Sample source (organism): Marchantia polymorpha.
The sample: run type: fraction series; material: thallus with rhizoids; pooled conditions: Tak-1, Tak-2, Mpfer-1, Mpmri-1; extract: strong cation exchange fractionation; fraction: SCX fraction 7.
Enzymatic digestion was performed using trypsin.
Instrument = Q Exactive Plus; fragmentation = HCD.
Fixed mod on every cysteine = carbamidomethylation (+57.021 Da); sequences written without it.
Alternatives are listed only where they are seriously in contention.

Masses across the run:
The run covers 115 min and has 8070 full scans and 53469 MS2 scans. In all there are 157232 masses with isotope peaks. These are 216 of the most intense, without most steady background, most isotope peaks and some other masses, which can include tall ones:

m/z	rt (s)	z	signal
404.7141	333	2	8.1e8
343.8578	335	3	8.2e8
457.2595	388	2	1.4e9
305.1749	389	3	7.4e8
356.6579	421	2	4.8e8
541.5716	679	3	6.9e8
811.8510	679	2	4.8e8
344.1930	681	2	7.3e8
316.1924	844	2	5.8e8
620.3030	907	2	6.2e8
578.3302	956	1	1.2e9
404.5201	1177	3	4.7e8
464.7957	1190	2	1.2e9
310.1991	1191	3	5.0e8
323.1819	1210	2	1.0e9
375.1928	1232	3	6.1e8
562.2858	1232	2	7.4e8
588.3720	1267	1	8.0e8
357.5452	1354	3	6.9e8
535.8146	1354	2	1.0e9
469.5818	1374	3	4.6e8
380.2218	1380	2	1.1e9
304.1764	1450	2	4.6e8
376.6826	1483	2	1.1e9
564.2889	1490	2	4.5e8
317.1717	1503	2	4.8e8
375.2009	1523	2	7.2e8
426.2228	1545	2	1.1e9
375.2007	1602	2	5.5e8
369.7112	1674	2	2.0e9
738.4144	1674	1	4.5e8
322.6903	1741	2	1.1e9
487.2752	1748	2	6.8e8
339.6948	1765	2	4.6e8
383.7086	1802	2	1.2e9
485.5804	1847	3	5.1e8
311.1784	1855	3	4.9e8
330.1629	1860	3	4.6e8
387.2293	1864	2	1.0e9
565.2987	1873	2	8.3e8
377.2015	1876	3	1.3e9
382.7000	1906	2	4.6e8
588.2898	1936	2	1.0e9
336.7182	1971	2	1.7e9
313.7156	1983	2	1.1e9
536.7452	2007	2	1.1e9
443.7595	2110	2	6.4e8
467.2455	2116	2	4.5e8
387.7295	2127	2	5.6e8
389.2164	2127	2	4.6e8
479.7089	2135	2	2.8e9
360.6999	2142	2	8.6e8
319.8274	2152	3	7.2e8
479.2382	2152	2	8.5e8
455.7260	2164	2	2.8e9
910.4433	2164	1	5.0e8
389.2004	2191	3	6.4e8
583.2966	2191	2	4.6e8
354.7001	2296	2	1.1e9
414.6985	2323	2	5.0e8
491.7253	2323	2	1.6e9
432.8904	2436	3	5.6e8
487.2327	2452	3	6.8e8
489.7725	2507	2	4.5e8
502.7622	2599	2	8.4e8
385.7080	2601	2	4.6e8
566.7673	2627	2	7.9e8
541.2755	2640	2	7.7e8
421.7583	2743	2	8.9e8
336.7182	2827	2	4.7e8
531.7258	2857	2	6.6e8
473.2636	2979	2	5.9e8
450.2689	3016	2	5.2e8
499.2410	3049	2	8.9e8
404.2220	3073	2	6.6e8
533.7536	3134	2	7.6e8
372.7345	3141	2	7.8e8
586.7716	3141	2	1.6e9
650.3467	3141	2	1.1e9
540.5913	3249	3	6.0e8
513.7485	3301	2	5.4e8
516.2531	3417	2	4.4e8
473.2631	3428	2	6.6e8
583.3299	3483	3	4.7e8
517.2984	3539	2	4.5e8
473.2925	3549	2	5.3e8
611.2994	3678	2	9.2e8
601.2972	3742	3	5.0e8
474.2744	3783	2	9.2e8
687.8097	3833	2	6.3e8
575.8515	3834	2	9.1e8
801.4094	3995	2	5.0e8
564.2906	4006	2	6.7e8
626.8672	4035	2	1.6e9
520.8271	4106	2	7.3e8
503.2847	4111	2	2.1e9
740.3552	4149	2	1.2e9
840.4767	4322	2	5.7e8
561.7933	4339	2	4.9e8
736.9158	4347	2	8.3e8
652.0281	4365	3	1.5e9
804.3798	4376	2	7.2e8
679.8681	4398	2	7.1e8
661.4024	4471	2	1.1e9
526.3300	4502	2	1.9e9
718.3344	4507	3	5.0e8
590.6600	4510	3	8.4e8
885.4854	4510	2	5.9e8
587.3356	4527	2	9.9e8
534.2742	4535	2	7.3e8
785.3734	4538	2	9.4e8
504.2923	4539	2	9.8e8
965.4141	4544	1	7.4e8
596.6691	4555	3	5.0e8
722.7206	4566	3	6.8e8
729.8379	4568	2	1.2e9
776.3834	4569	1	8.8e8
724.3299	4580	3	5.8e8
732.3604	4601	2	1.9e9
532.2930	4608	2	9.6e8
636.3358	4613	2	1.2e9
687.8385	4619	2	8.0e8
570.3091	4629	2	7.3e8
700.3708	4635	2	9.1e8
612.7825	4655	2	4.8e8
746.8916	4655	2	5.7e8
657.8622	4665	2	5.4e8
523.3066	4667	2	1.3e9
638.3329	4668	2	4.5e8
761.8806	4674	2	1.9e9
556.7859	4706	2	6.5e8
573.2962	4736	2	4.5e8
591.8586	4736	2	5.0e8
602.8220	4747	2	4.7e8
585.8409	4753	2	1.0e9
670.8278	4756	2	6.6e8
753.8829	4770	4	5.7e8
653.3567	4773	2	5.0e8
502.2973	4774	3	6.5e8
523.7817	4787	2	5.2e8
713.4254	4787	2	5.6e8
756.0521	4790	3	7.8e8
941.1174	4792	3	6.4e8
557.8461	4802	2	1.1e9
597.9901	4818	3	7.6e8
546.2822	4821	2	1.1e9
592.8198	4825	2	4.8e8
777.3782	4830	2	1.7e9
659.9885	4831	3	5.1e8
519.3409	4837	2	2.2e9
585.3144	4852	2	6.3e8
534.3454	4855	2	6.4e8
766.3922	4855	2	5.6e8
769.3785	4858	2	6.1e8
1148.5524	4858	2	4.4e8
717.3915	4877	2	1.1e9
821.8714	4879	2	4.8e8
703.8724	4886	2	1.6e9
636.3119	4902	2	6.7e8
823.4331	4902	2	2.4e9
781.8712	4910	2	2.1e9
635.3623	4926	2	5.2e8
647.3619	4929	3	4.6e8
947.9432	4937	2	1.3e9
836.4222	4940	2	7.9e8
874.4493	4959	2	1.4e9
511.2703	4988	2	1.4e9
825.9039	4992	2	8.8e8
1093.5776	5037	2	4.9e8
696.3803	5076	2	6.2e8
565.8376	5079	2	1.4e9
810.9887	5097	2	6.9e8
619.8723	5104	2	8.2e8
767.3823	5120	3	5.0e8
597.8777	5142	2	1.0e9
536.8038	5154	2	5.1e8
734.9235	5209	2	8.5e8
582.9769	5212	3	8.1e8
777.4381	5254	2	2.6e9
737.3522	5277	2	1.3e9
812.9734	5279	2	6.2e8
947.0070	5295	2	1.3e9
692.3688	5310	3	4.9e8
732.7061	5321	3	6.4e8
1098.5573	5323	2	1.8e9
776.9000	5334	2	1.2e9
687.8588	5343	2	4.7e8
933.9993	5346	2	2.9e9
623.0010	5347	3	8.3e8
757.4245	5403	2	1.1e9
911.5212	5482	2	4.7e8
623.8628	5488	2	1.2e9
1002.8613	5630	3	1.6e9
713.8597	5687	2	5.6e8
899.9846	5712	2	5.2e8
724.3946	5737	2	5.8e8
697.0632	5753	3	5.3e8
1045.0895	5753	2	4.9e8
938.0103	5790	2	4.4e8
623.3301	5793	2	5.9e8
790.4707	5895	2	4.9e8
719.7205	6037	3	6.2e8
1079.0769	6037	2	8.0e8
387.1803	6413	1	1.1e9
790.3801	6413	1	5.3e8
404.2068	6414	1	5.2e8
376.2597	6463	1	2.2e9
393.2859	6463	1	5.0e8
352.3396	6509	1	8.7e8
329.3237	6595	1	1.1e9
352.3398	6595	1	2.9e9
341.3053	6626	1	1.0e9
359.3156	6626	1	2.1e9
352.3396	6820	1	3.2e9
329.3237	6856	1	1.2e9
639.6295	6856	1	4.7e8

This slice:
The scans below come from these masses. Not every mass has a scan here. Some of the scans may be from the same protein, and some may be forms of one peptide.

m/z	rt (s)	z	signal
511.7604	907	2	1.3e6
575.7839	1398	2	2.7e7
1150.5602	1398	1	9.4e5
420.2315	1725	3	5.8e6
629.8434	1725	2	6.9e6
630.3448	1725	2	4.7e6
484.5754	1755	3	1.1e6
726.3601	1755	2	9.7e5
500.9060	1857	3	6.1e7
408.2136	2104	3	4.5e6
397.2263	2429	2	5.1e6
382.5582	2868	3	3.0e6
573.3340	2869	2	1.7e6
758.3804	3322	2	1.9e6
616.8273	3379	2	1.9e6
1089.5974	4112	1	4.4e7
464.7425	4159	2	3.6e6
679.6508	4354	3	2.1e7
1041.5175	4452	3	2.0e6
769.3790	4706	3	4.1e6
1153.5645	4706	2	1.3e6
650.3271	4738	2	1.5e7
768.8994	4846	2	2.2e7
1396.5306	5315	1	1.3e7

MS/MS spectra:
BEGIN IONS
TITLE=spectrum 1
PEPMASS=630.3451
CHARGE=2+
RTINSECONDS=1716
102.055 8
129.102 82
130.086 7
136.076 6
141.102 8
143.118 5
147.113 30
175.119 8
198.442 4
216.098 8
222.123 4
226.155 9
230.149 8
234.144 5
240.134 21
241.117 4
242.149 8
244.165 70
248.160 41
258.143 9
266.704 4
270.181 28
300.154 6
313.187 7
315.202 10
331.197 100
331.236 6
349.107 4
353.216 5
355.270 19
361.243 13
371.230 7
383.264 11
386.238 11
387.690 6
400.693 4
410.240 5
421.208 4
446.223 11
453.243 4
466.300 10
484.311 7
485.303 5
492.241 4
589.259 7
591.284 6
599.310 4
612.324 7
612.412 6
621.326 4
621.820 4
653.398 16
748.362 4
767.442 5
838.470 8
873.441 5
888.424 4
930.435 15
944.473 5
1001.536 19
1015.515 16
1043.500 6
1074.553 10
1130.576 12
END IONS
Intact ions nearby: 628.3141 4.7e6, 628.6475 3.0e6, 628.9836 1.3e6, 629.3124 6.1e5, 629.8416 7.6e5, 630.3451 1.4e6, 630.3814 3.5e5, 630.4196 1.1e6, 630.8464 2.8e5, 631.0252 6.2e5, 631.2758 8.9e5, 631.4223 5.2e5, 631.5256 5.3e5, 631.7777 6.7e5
Ions assigned:
ion	m/z
imm E	102.055
y1-H2O+	129.102
y1-NH3+	130.086
imm Y	136.076
y1+	147.113
y2-H2O+	226.155
a2+	230.149
b2-H2O+	240.134
b2-NH3+	241.117
internal AVA	242.149
y2+	244.165
b2+	258.143
internal AVAA	313.187
y3+	315.202
y4+	386.238
b7++	387.690
internal PAVAA	410.240
b3+	421.208
y5+	485.303
b4+	492.241
b5-NH3+	589.259
prec-NH3++	621.326
y7+	653.398
y8+	767.442
y9+	838.470
b8+	873.441
b9+	944.473
y10+	1001.536
b10+	1015.515
y11+	1130.576
Match: KEYANPAVAAPK as its M+1 isotope
Estimated probability: 99%
Close rivals: none close

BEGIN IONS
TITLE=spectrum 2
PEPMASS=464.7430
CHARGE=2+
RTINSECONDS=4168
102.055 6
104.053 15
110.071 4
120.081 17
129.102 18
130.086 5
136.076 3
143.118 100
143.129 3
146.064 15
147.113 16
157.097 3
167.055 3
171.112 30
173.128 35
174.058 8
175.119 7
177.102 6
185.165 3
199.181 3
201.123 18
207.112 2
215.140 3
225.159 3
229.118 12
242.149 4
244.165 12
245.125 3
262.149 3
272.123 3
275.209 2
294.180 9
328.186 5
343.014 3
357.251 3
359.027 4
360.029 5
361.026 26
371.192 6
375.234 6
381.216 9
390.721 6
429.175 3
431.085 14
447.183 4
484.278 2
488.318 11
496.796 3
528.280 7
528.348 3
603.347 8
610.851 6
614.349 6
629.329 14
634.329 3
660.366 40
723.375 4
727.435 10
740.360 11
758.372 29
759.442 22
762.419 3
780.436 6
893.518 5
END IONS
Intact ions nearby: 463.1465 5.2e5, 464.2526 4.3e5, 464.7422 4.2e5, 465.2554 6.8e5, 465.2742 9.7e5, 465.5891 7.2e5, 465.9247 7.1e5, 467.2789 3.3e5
Ions assigned:
ion	m/z
imm E	102.055
imm F	120.081
y1-H2O+	129.102
y1-NH3+	130.086
a2+	143.118
y1+	147.113
b2+	171.112
y2+	294.180
y3+	381.216
y4+	528.280
y5+	629.329
y6-H2O+	740.360
y6+	758.372
Match: GLETFSFK
Estimated probability: 99%
Close rivals: none close
Likely also present: GLVGDIISR, 2+, precursor 465.27. Ions: y1+ 175.119, y2+ 262.149, y3+ 375.234, y4+ 488.318, y5+ 603.347, y6+ 660.366

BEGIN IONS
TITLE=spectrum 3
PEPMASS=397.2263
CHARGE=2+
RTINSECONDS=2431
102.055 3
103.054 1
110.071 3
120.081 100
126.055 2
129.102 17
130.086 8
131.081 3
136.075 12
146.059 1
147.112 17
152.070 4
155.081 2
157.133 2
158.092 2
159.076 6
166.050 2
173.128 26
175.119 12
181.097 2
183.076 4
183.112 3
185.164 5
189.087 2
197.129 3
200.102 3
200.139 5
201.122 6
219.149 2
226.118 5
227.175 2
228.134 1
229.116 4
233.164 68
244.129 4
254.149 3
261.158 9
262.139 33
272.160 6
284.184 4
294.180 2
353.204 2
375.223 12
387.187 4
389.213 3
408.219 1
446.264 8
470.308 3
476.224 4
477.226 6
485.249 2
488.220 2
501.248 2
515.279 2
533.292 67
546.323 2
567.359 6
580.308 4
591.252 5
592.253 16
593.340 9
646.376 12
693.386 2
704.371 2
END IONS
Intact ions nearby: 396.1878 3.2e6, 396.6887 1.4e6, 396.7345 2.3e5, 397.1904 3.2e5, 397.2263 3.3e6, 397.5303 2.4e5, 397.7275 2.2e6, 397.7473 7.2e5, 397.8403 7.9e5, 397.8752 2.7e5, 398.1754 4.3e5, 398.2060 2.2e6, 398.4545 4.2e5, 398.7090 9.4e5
Ions assigned:
ion	m/z
imm F	120.081
y1-H2O+	129.102
y1-NH3+	130.086
internal SA-CO	131.081
y1+	147.112
internal SA	159.076
internal IS-CO	173.128
internal IS-H2O	183.112
internal IS	201.122
internal ID	229.116
a2+	233.164
y2-H2O+	244.129
internal ISA-H2O	254.149
b2+	261.158
y2+	262.139
internal ISA	272.160
y3+	375.223
internal SAID	387.187
y4+	446.264
y5-H2O+	515.279
y5+	533.292
y6+	646.376
Match: FISAIDK
Estimated probability: 99%
Close rivals: none close

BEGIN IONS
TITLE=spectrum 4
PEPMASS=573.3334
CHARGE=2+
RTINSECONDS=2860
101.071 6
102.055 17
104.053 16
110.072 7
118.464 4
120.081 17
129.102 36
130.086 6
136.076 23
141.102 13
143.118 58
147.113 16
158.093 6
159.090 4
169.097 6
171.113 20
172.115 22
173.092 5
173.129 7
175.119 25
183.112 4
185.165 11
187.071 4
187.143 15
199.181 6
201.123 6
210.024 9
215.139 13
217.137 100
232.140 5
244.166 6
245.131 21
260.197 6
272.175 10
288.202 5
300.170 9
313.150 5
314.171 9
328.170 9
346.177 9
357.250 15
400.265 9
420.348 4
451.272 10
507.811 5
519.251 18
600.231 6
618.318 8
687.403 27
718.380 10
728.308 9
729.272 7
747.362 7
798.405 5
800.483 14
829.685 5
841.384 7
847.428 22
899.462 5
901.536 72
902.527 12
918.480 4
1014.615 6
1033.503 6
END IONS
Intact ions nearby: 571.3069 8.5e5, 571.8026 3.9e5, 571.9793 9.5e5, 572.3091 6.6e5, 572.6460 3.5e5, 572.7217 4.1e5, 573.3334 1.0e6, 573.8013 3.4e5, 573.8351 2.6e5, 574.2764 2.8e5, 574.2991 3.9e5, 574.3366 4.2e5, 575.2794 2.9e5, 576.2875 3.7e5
Ions assigned:
ion	m/z
imm M	104.053
y1-H2O+	129.102
y1-NH3+	130.086
y1+	147.113
a2+	217.137
b2+	245.131
y2+	260.197
b3-H2O+	328.170
b3+	346.177
y3+	357.250
y8++	451.272
y9++	507.811
y6+	687.403
y7+	800.483
y8+	901.536
y9+	1014.615
Match: MITIDSKPIK
Estimated probability: 99%
Close rivals: none close

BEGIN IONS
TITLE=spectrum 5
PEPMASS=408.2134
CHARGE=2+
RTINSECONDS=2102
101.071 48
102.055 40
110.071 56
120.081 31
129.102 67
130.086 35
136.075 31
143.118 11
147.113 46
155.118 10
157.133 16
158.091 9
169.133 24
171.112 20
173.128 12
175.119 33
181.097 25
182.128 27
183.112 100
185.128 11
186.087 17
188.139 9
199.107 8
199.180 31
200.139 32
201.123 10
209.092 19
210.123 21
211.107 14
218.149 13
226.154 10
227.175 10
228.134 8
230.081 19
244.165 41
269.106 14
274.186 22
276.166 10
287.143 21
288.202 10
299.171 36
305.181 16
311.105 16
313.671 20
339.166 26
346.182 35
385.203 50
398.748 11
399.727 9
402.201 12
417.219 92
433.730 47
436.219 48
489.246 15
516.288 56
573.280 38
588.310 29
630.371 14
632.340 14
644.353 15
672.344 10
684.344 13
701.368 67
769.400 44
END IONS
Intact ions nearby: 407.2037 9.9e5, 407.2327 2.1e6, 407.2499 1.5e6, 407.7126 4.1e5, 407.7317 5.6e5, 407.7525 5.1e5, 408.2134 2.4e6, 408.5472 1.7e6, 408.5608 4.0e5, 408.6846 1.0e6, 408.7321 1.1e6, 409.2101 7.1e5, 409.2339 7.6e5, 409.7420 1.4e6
Ions assigned:
ion	m/z
a2+	101.071
a3+	158.091
y1+	175.119
b3+	186.087
y4+	346.182
y5+	417.219
Match: AGGGRAGGGR
Estimated probability: 40%
Close rivals: AVSEPNAK [5%]
Different peptides fit this precursor.

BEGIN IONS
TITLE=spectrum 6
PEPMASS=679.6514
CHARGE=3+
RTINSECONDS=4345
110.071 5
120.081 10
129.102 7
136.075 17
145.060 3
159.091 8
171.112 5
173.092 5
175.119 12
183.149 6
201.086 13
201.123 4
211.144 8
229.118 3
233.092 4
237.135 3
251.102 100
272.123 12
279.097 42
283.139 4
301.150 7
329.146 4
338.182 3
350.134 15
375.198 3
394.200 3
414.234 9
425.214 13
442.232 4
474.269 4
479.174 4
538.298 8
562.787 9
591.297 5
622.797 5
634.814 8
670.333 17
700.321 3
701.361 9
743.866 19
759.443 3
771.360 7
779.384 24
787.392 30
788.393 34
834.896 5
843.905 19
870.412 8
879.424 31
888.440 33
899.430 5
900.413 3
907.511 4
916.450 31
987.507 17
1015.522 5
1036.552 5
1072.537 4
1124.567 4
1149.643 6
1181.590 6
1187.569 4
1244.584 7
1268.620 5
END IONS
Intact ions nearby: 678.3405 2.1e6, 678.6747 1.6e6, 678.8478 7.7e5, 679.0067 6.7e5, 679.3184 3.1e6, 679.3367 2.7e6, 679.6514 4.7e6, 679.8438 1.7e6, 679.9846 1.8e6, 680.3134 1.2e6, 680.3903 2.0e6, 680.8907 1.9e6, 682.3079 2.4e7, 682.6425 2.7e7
Ions assigned:
ion	m/z
imm H	110.071
imm F	120.081
imm Y	136.075
internal SG	145.060
internal VA	171.112
internal AE-CO	173.092
y1+	175.119
internal AE	201.086
internal VT	201.123
internal EV	229.118
internal HV	237.135
a2+	251.102
internal AEA	272.123
b2+	279.097
internal HVT	338.182
b3+	350.134
y3+	375.198
y7++	394.200
y4+	474.269
b4+	479.174
y10++	562.787
y11++	591.297
y12++	634.814
y13++	670.333
y14++	743.866
y15++	779.384
y7+	787.392
y7+ 13C	788.393
y16-H2O++	834.896
y16++	843.905
y17-H2O++	870.412
y17++	879.424
y8+	888.440
y9+	987.507
y10+	1124.567
y11+	1181.590
y12+	1268.620
Match: DYAEAFASGHVTPSEVAER as its M+1 isotope
Estimated probability: 99%
Close rivals: none close

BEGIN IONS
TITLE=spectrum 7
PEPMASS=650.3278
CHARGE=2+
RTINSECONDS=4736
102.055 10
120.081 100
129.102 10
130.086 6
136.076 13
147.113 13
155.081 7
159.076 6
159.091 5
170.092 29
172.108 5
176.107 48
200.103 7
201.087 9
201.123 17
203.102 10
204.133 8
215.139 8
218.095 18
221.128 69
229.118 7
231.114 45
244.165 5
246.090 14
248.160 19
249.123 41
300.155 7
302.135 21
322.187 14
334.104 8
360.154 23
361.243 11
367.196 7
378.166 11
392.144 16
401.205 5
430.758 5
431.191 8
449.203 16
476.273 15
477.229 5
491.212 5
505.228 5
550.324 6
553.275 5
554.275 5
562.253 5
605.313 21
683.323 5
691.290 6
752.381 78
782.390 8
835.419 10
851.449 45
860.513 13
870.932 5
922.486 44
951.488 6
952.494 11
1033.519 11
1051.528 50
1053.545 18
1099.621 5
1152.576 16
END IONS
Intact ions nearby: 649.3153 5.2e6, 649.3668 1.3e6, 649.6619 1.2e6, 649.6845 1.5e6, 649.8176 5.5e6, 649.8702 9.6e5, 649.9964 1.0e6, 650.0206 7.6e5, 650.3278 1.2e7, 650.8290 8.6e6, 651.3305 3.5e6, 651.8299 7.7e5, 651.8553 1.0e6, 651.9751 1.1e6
Ions assigned:
ion	m/z
imm E	102.055
imm F	120.081
y1-H2O+	129.102
y1-NH3+	130.086
y1+	147.113
internal EA	201.087
internal DI-CO	201.123
internal IT	215.139
a2+	221.128
internal DI	229.118
b2-H2O+	231.114
y2+	248.160
b2+	249.123
internal EAV	300.155
internal TEA	302.135
b3-H2O+	360.154
y3+	361.243
b3+	378.166
internal FED	392.144
internal TEAV	401.205
b4-H2O+	431.191
b4+	449.203
y4+	476.273
internal VFED	491.212
internal FEDI	505.228
y5+	605.313
y6+	752.381
y7+	851.449
y8+	922.486
y9-H2O+	1033.519
y9+	1051.528
y10+	1152.576
Match: FTEAVFEDITK
Estimated probability: 99%
Close rivals: none close

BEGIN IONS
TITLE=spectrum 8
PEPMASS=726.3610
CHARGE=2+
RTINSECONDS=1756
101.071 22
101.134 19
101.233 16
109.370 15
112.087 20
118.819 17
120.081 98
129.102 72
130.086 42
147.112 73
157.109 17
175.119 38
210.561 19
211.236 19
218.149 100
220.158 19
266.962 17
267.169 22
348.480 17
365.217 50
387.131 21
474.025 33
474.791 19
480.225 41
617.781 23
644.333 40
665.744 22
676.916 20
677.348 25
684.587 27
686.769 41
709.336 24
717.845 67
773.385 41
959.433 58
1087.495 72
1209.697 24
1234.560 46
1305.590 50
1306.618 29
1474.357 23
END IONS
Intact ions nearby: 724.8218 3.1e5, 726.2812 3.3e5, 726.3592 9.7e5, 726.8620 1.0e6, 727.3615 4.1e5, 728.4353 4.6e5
Ions assigned:
ion	m/z
imm Q	101.071
imm R-NH3	112.087
imm F	120.081
y1-H2O+	129.102
y1-NH3+	130.086
y1+	147.112
y2+	218.149
y3+	365.217
b9++	480.225
b11++	617.781
b6+	644.333
prec-NH3++	717.845
b7+	773.385
b9+	959.433
b10+	1087.495
b11+	1234.560
b12+	1305.590
Match: RAVSTEEGEQFAK
Estimated probability: 99%
Close rivals: none close

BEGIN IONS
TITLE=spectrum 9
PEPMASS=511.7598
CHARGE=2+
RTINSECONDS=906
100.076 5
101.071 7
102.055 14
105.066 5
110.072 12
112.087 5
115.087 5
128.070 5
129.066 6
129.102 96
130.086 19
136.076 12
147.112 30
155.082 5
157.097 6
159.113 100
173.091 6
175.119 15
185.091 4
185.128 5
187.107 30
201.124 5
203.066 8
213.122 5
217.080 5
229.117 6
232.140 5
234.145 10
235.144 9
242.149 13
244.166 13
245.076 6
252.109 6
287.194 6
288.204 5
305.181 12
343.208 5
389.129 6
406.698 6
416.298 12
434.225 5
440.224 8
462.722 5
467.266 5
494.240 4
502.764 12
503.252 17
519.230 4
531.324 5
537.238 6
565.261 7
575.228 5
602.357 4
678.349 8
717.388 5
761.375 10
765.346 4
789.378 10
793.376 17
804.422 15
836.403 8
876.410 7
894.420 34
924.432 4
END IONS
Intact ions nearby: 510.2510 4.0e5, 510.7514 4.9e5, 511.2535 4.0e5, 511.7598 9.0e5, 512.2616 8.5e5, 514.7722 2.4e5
Ions assigned:
ion	m/z
imm E	102.055
y1-H2O+	129.102
y1-NH3+	130.086
y1+	147.112
b2-NH3+	213.122
y2+	234.145
y3+	305.181
y4+	434.225
prec-NH3++	503.252
y5+	565.261
y6+	678.349
b7+	789.378
y7+	793.376
b8+	876.410
y8+	894.420
Match: KTDIMEASK
Estimated probability: 90%
Close rivals: none close

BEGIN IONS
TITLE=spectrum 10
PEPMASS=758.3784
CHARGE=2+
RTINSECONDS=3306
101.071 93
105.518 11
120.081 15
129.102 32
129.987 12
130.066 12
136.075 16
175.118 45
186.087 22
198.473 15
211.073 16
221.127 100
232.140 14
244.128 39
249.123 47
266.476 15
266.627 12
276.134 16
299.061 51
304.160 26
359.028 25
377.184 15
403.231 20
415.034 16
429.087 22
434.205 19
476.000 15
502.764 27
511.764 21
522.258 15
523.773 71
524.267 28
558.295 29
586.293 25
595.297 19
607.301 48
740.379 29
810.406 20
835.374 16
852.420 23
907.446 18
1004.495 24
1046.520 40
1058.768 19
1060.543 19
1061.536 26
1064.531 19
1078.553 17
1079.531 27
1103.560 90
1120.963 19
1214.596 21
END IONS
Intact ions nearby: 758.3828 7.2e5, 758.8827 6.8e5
Ions assigned: no assignments
Match: unassigned

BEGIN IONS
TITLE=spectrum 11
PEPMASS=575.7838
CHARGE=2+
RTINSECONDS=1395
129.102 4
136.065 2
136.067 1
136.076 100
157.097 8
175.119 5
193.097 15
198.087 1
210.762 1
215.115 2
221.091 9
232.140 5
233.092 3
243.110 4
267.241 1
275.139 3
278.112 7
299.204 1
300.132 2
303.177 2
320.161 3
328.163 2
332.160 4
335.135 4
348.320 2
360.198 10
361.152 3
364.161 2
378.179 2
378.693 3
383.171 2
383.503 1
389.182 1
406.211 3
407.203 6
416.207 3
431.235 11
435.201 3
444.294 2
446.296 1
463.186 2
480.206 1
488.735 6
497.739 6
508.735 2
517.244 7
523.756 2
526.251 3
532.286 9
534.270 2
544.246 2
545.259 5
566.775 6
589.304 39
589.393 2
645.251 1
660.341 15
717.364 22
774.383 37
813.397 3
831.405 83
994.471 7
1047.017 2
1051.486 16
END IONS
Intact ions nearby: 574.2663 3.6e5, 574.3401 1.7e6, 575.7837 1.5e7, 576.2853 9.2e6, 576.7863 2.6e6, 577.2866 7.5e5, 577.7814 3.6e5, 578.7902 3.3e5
Ions assigned:
ion	m/z
a2+	129.102
imm Y	136.076
b2+	157.097
y1+	175.119
internal GY-CO	193.097
y2-NH3+	215.115
internal GY	221.091
y2+	232.140
internal GGGA	243.110
internal GYG	278.112
y3+	303.177
b3+	320.161
internal GYGG	335.135
y4+	360.198
y10-H2O++	378.693
y11-H2O++	407.203
y11++	416.207
y5+	431.235
y12-H2O++	488.735
y12++	497.739
y13-H2O++	517.244
y13++	526.251
y6+	532.286
b7-H2O+	544.246
prec-H2O++	566.775
y7+	589.304
y8+	660.341
y9+	717.364
y10+	774.383
y11-H2O+	813.397
y11+	831.405
y12+	994.471
y13+	1051.486
Match: VGYGGGAGTAGAGR
Estimated probability: 99%
Close rivals: none close

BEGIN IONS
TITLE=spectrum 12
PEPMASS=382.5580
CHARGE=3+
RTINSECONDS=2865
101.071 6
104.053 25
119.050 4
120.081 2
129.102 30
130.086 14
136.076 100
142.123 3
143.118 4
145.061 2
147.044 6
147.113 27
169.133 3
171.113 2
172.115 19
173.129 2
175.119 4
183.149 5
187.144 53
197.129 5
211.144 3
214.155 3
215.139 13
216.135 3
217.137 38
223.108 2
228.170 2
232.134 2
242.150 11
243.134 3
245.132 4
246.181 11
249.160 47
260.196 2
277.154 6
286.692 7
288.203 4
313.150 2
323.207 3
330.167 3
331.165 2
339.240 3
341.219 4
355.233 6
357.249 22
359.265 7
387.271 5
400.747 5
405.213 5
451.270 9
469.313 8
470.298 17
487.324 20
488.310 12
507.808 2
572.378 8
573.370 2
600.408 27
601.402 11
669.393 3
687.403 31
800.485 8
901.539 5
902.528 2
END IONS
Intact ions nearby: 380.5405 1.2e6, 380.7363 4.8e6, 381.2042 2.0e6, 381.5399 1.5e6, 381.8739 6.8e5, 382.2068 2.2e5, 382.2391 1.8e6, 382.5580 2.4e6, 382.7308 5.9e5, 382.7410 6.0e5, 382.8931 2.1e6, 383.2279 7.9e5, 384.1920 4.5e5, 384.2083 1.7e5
Same neutral mass as scan 4, at another charge and at about the same time. Shared peaks include that scan's y1+, y2+, y3+, y6+, y7+, y8+, y8++ and y9++.
Ions assigned:
ion	m/z
imm M	104.053
y1-H2O+	129.102
y1-NH3+	130.086
y1+	147.113
a2+	217.137
b2+	245.132
y2+	260.196
y5++	286.692
internal TID	330.167
y3-H2O+	339.240
y3+	357.249
y7++	400.747
y8++	451.270
y9++	507.808
y5+	572.378
y6-H2O+	669.393
y6+	687.403
y7+	800.485
y8+	901.539
Match: MITIDSKPIK
Estimated probability: 99%
Close rivals: none close

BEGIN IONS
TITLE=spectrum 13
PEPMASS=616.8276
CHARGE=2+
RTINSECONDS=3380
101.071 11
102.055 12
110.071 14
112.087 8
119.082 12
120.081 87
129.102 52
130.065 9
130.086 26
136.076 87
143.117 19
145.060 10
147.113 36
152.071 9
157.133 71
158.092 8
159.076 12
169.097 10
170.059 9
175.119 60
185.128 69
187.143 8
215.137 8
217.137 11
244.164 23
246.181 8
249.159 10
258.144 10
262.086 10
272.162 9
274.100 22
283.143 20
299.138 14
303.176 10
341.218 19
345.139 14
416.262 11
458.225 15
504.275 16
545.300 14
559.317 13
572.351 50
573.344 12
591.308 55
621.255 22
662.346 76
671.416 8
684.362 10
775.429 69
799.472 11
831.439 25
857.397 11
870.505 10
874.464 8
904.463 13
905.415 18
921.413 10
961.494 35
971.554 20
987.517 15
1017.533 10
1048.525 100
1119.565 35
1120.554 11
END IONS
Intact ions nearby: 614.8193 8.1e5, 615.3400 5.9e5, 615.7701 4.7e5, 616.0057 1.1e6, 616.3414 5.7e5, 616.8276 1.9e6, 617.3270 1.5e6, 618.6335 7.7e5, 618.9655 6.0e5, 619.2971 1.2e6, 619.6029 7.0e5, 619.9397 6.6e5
Ions assigned:
ion	m/z
imm E	102.055
imm R-NH3	112.087
internal SG	145.060
a2+	157.133
y1-NH3+	158.092
internal AS	159.076
y1+	175.119
b2+	185.128
a3+	244.164
b3+	272.162
internal ASGE	345.139
b5+	458.225
y4+	504.275
y5+	591.308
y6+	662.346
y7+	775.429
y9+	961.494
y10+	1048.525
y11+	1119.565
Match: IASGELASSLER
Estimated probability: 99%
Close rivals: none close

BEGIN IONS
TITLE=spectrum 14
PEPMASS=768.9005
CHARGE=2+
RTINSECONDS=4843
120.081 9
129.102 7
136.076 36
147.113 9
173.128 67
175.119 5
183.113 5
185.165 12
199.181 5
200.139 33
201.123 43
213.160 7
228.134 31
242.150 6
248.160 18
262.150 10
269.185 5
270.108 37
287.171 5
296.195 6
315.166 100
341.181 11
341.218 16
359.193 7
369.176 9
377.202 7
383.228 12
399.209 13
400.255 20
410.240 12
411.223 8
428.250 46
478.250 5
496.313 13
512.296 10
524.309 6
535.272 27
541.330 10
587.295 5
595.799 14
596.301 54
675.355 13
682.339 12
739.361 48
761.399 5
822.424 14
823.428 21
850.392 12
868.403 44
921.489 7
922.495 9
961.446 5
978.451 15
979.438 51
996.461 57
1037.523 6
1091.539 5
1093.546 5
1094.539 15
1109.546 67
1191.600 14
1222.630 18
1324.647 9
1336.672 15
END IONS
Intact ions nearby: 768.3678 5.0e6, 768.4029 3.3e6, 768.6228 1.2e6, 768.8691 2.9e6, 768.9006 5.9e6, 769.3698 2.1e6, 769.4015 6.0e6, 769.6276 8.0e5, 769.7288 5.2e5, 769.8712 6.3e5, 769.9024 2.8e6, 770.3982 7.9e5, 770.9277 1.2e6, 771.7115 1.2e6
Ions assigned:
ion	m/z
imm F	120.081
y1-H2O+	129.102
y1+	147.113
a2+	173.128
b2-H2O+	183.113
internal LN-CO	200.139
b2+	201.123
internal LN	228.134
internal LQ	242.150
y2+	248.160
a3+	287.171
b3+	315.166
internal LNL	341.218
y3-H2O+	359.193
y3+	377.202
a4+	400.255
b4-H2O+	410.240
b4-NH3+	411.223
b4+	428.250
y4+	478.250
b5-NH3+	524.309
y5+	535.272
b5+	541.330
y6+	682.339
y7+	739.361
y8-H2O+	850.392
y8+	868.403
y9-H2O+	978.451
y9-NH3+	979.438
y9+	996.461
y10-H2O+	1091.539
y10+	1109.546
y11+	1222.630
y12+	1336.672
Match: SLNLLQEGFGTETK
Estimated probability: 99%
Close rivals: none close

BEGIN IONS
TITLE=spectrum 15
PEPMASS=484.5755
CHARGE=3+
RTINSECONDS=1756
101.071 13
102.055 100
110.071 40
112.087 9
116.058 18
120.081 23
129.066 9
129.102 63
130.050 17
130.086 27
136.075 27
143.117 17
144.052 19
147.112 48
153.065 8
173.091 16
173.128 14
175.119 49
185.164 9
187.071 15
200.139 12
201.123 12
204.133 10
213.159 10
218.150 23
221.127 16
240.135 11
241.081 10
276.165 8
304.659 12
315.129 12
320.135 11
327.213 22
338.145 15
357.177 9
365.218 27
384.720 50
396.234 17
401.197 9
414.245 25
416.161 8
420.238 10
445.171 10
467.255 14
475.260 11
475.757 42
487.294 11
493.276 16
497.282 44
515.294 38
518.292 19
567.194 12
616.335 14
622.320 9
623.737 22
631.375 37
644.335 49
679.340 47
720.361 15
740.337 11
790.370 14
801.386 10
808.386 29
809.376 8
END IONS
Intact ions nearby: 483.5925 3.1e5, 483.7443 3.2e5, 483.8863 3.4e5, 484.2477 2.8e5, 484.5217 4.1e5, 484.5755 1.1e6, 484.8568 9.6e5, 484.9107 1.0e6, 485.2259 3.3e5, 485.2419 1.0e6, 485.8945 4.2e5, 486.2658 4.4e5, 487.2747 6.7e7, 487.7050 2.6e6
Same neutral mass as scan 8, in a different charge state and at about the same time. Recurring here: that scan's b6+, y1+, y2+ and y3+.
Ions assigned:
ion	m/z
imm Q	101.071
imm E	102.055
imm R-NH3	112.087
imm F	120.081
y1-H2O+	129.102
y1-NH3+	130.086
y1+	147.112
y2-H2O+	200.139
y2-NH3+	201.123
y2+	218.150
internal GEQ	315.129
b3+	327.213
y3+	365.218
b4-H2O+	396.234
b4+	414.245
a5+	487.294
y4+	493.276
b5-H2O+	497.282
b5+	515.294
y5+	622.320
b6+	644.335
y6+	679.340
y7-H2O+	790.370
y7+	808.386
Match: RAVSTEEGEQFAK
Estimated probability: 99%
Close rivals: none close

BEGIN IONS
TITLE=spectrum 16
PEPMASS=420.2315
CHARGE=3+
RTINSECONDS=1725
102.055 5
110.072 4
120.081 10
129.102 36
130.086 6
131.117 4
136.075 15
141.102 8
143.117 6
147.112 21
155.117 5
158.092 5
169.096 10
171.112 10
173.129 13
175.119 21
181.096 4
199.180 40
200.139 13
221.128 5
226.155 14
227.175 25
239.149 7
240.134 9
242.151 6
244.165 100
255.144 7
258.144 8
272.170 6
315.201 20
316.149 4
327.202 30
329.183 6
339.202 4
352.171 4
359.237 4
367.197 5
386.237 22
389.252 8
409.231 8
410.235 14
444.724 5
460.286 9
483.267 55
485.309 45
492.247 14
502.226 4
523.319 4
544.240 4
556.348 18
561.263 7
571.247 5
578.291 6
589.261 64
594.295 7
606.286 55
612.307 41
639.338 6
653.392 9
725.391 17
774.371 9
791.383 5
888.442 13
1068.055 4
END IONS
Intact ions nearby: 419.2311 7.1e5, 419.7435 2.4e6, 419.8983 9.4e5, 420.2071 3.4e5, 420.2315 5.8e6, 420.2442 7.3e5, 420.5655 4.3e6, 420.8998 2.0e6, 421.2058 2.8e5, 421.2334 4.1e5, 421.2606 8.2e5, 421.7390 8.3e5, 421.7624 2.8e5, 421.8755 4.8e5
Ions assigned:
ion	m/z
imm E	102.055
y1-H2O+	129.102
y1-NH3+	130.086
imm Y	136.075
internal PA-CO	141.102
internal AV-CO	143.117
y1+	147.112
internal PA	169.096
internal AV	171.112
y2-H2O+	226.155
b2-H2O+	240.134
internal AVA	242.151
y2+	244.165
b2+	258.144
y3+	315.201
y7++	327.202
internal PAVA	339.202
b6++	352.171
y4+	386.237
internal PAVAA	410.235
y5+	485.309
b4+	492.247
y6+	556.348
a5+	578.291
b5-NH3+	589.261
b5+	606.286
y7+	653.392
b7+	774.371
Match: KEYANPAVAAPK
Estimated probability: 99%
Close rivals: none close

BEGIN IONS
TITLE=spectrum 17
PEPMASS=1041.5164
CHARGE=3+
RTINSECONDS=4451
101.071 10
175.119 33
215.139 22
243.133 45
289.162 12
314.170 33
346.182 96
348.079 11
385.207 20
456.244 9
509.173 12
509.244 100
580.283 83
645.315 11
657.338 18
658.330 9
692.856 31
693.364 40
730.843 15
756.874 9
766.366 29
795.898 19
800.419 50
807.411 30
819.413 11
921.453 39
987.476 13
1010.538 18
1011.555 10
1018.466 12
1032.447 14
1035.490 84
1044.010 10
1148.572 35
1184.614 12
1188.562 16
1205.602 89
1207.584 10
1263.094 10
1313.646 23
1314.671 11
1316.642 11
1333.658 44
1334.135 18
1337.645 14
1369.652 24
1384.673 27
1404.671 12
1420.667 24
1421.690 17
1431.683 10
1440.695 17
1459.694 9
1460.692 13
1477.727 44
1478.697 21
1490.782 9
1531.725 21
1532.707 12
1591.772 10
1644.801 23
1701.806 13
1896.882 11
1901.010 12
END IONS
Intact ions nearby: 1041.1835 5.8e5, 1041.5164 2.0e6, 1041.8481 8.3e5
Ions assigned:
ion	m/z
imm Q	101.071
y1+	175.119
a2+	215.139
b2+	243.133
y2+	289.162
b3+	314.170
y3+	346.182
b4+	385.207
b5+	456.244
y4+	509.244
y5+	580.283
b13++	657.338
b14++	692.856
y6+	693.364
y14-NH3++	730.843
b15++	766.366
y15++	795.898
b8+	800.419
y7+	807.411
y8+	921.453
b20++	987.476
y9-NH3+	1018.466
y9+	1035.490
b21++	1044.010
y10+	1148.572
b12+	1184.614
y11-NH3+	1188.562
y11+	1205.602
b25-NH3++	1263.094
b13+	1313.646
y12-NH3+	1316.642
y12+	1333.658
y27++	1404.671
y13+	1420.667
y28-NH3++	1431.683
y14-H2O+	1459.694
y14-NH3+	1460.692
y14+	1477.727
b15+	1531.725
b16+	1644.801
Match: LEAAATSRPLSSEAM[+15.9949]LGSQGLNNNLAYGNR as its M+1 isotope
Estimated probability: 98%
Close rivals: none close

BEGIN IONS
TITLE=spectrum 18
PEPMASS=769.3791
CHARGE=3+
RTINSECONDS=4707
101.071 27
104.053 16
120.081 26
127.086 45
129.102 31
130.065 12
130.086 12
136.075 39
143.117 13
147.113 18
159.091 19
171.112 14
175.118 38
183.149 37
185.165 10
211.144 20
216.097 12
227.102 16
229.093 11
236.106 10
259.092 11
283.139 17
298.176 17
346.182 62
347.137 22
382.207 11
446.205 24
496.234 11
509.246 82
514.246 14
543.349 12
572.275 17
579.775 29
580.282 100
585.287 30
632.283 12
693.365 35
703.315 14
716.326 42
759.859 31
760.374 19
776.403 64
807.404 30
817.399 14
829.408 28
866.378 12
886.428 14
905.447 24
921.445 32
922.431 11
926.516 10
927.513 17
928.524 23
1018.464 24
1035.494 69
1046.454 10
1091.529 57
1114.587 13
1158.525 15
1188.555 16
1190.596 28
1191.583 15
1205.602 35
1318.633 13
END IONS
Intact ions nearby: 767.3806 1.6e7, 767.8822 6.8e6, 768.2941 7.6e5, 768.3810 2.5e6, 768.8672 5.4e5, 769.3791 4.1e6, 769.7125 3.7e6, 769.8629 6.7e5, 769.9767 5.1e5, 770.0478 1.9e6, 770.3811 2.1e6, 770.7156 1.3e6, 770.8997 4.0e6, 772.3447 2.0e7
Ions assigned:
ion	m/z
imm Q	101.071
imm M	104.053
imm Y	136.075
internal LG-CO	143.117
internal LG	171.112
y1+	175.118
a2+	183.149
b2+	211.144
internal SQ	216.097
internal NN	229.093
b3+	298.176
y3+	346.182
b5-H2O+	496.234
y4+	509.246
b5+	514.246
y5+	580.282
b6+	585.287
y6+	693.365
b7+	716.326
y7+	807.404
b8+	829.408
b9+	886.428
y8+	921.445
y9-NH3+	1018.464
y9+	1035.494
y11-NH3+	1188.555
y11+	1205.602
Match: PLSSEAMLGSQGLNNNLAYGNR
Estimated probability: 99%
Close rivals: none close

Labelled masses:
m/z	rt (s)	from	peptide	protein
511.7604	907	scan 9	KTDIMEASK	DNA-directed RNA polymerase III subunit RPC5 (A0A176VJC8)
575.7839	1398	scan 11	VGYGGGAGTAGAGR	Rab2/RabB-family small GTPase (A0AAF6BSQ5)
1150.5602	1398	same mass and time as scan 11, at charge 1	VGYGGGAGTAGAGR	Rab2/RabB-family small GTPase (A0AAF6BSQ5)
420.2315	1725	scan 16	KEYANPAVAAPK	EF-hand domain-containing protein (A0A176WDH7)
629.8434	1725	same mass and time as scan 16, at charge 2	KEYANPAVAAPK	EF-hand domain-containing protein (A0A176WDH7)
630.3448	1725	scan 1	KEYANPAVAAPK as its M+1 isotope	EF-hand domain-containing protein (A0A176WDH7)
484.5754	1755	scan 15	RAVSTEEGEQFAK	Rab2/RabB-family small GTPase (A0AAF6BSQ5)
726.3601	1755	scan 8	RAVSTEEGEQFAK	Rab2/RabB-family small GTPase (A0AAF6BSQ5)
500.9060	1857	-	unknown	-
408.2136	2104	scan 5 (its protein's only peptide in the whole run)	AGGGRAGGGR (only a guess)	Uncharacterized protein (A0A2R6X9Q4), if the peptide is right (rests on one peptide)
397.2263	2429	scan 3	FISAIDK	EF-hand domain-containing protein (A0A176WDH7)
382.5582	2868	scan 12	MITIDSKPIK	Rab2/RabB-family small GTPase (A0AAF6BSQ5)
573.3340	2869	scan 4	MITIDSKPIK	Rab2/RabB-family small GTPase (A0AAF6BSQ5)
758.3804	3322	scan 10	unknown	-
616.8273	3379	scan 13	IASGELASSLER	DNA-directed RNA polymerase III subunit RPC5 (A0A176VJC8)
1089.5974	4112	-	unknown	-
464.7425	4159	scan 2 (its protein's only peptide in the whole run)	GLETFSFK	Uncharacterized protein (A0A176VJQ7) (rests on one peptide)
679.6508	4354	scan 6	DYAEAFASGHVTPSEVAER as its M+1 isotope	EF-hand domain-containing protein (A0A176WDH7)
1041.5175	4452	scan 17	LEAAATSRPLSSEAM[+15.9949]LGSQGLNNNLAYGNR as its M+1 isotope	Serine/threonine protein phosphatase 2A regulatory subunit (A0AAF6AVI6)
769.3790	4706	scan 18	PLSSEAMLGSQGLNNNLAYGNR	Serine/threonine protein phosphatase 2A regulatory subunit (A0AAF6AVI6)
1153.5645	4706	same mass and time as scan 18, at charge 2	PLSSEAMLGSQGLNNNLAYGNR	Serine/threonine protein phosphatase 2A regulatory subunit (A0AAF6AVI6)
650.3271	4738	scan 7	FTEAVFEDITK	Serine/threonine protein phosphatase 2A regulatory subunit (A0AAF6AVI6)
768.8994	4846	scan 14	SLNLLQEGFGTETK	EF-hand domain-containing protein (A0A176WDH7)
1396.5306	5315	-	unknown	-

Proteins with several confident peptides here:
- Scans 1, 3, 6, 14 and 16: 4 peptides of EF-hand domain-containing protein (AXG93_4295s1310, A0A176WDH7). These scans cover residues 122-133, 239-264 and 519-532 of its 835 residues.
- Scans 4, 8, 11, 12 and 15: 3 peptides of Rab2/RabB-family small GTPase (Mp_6g16450, A0AAF6BSQ5). These scans cover residues 47-56, 127-139 and 187-200 of its 213 residues.
- Scans 7, 17 and 18: 3 peptides of Serine/threonine protein phosphatase 2A regulatory subunit (Mp_1g29380, A0AAF6AVI6). These scans cover residues 170-180 and 518-547 of its 554 residues.
- Scans 9 and 13: 2 peptides of DNA-directed RNA polymerase III subunit RPC5 (AXG93_2584s1190, A0A176VJC8). These scans cover residues 105-116 and 791-799 of its 836 residues.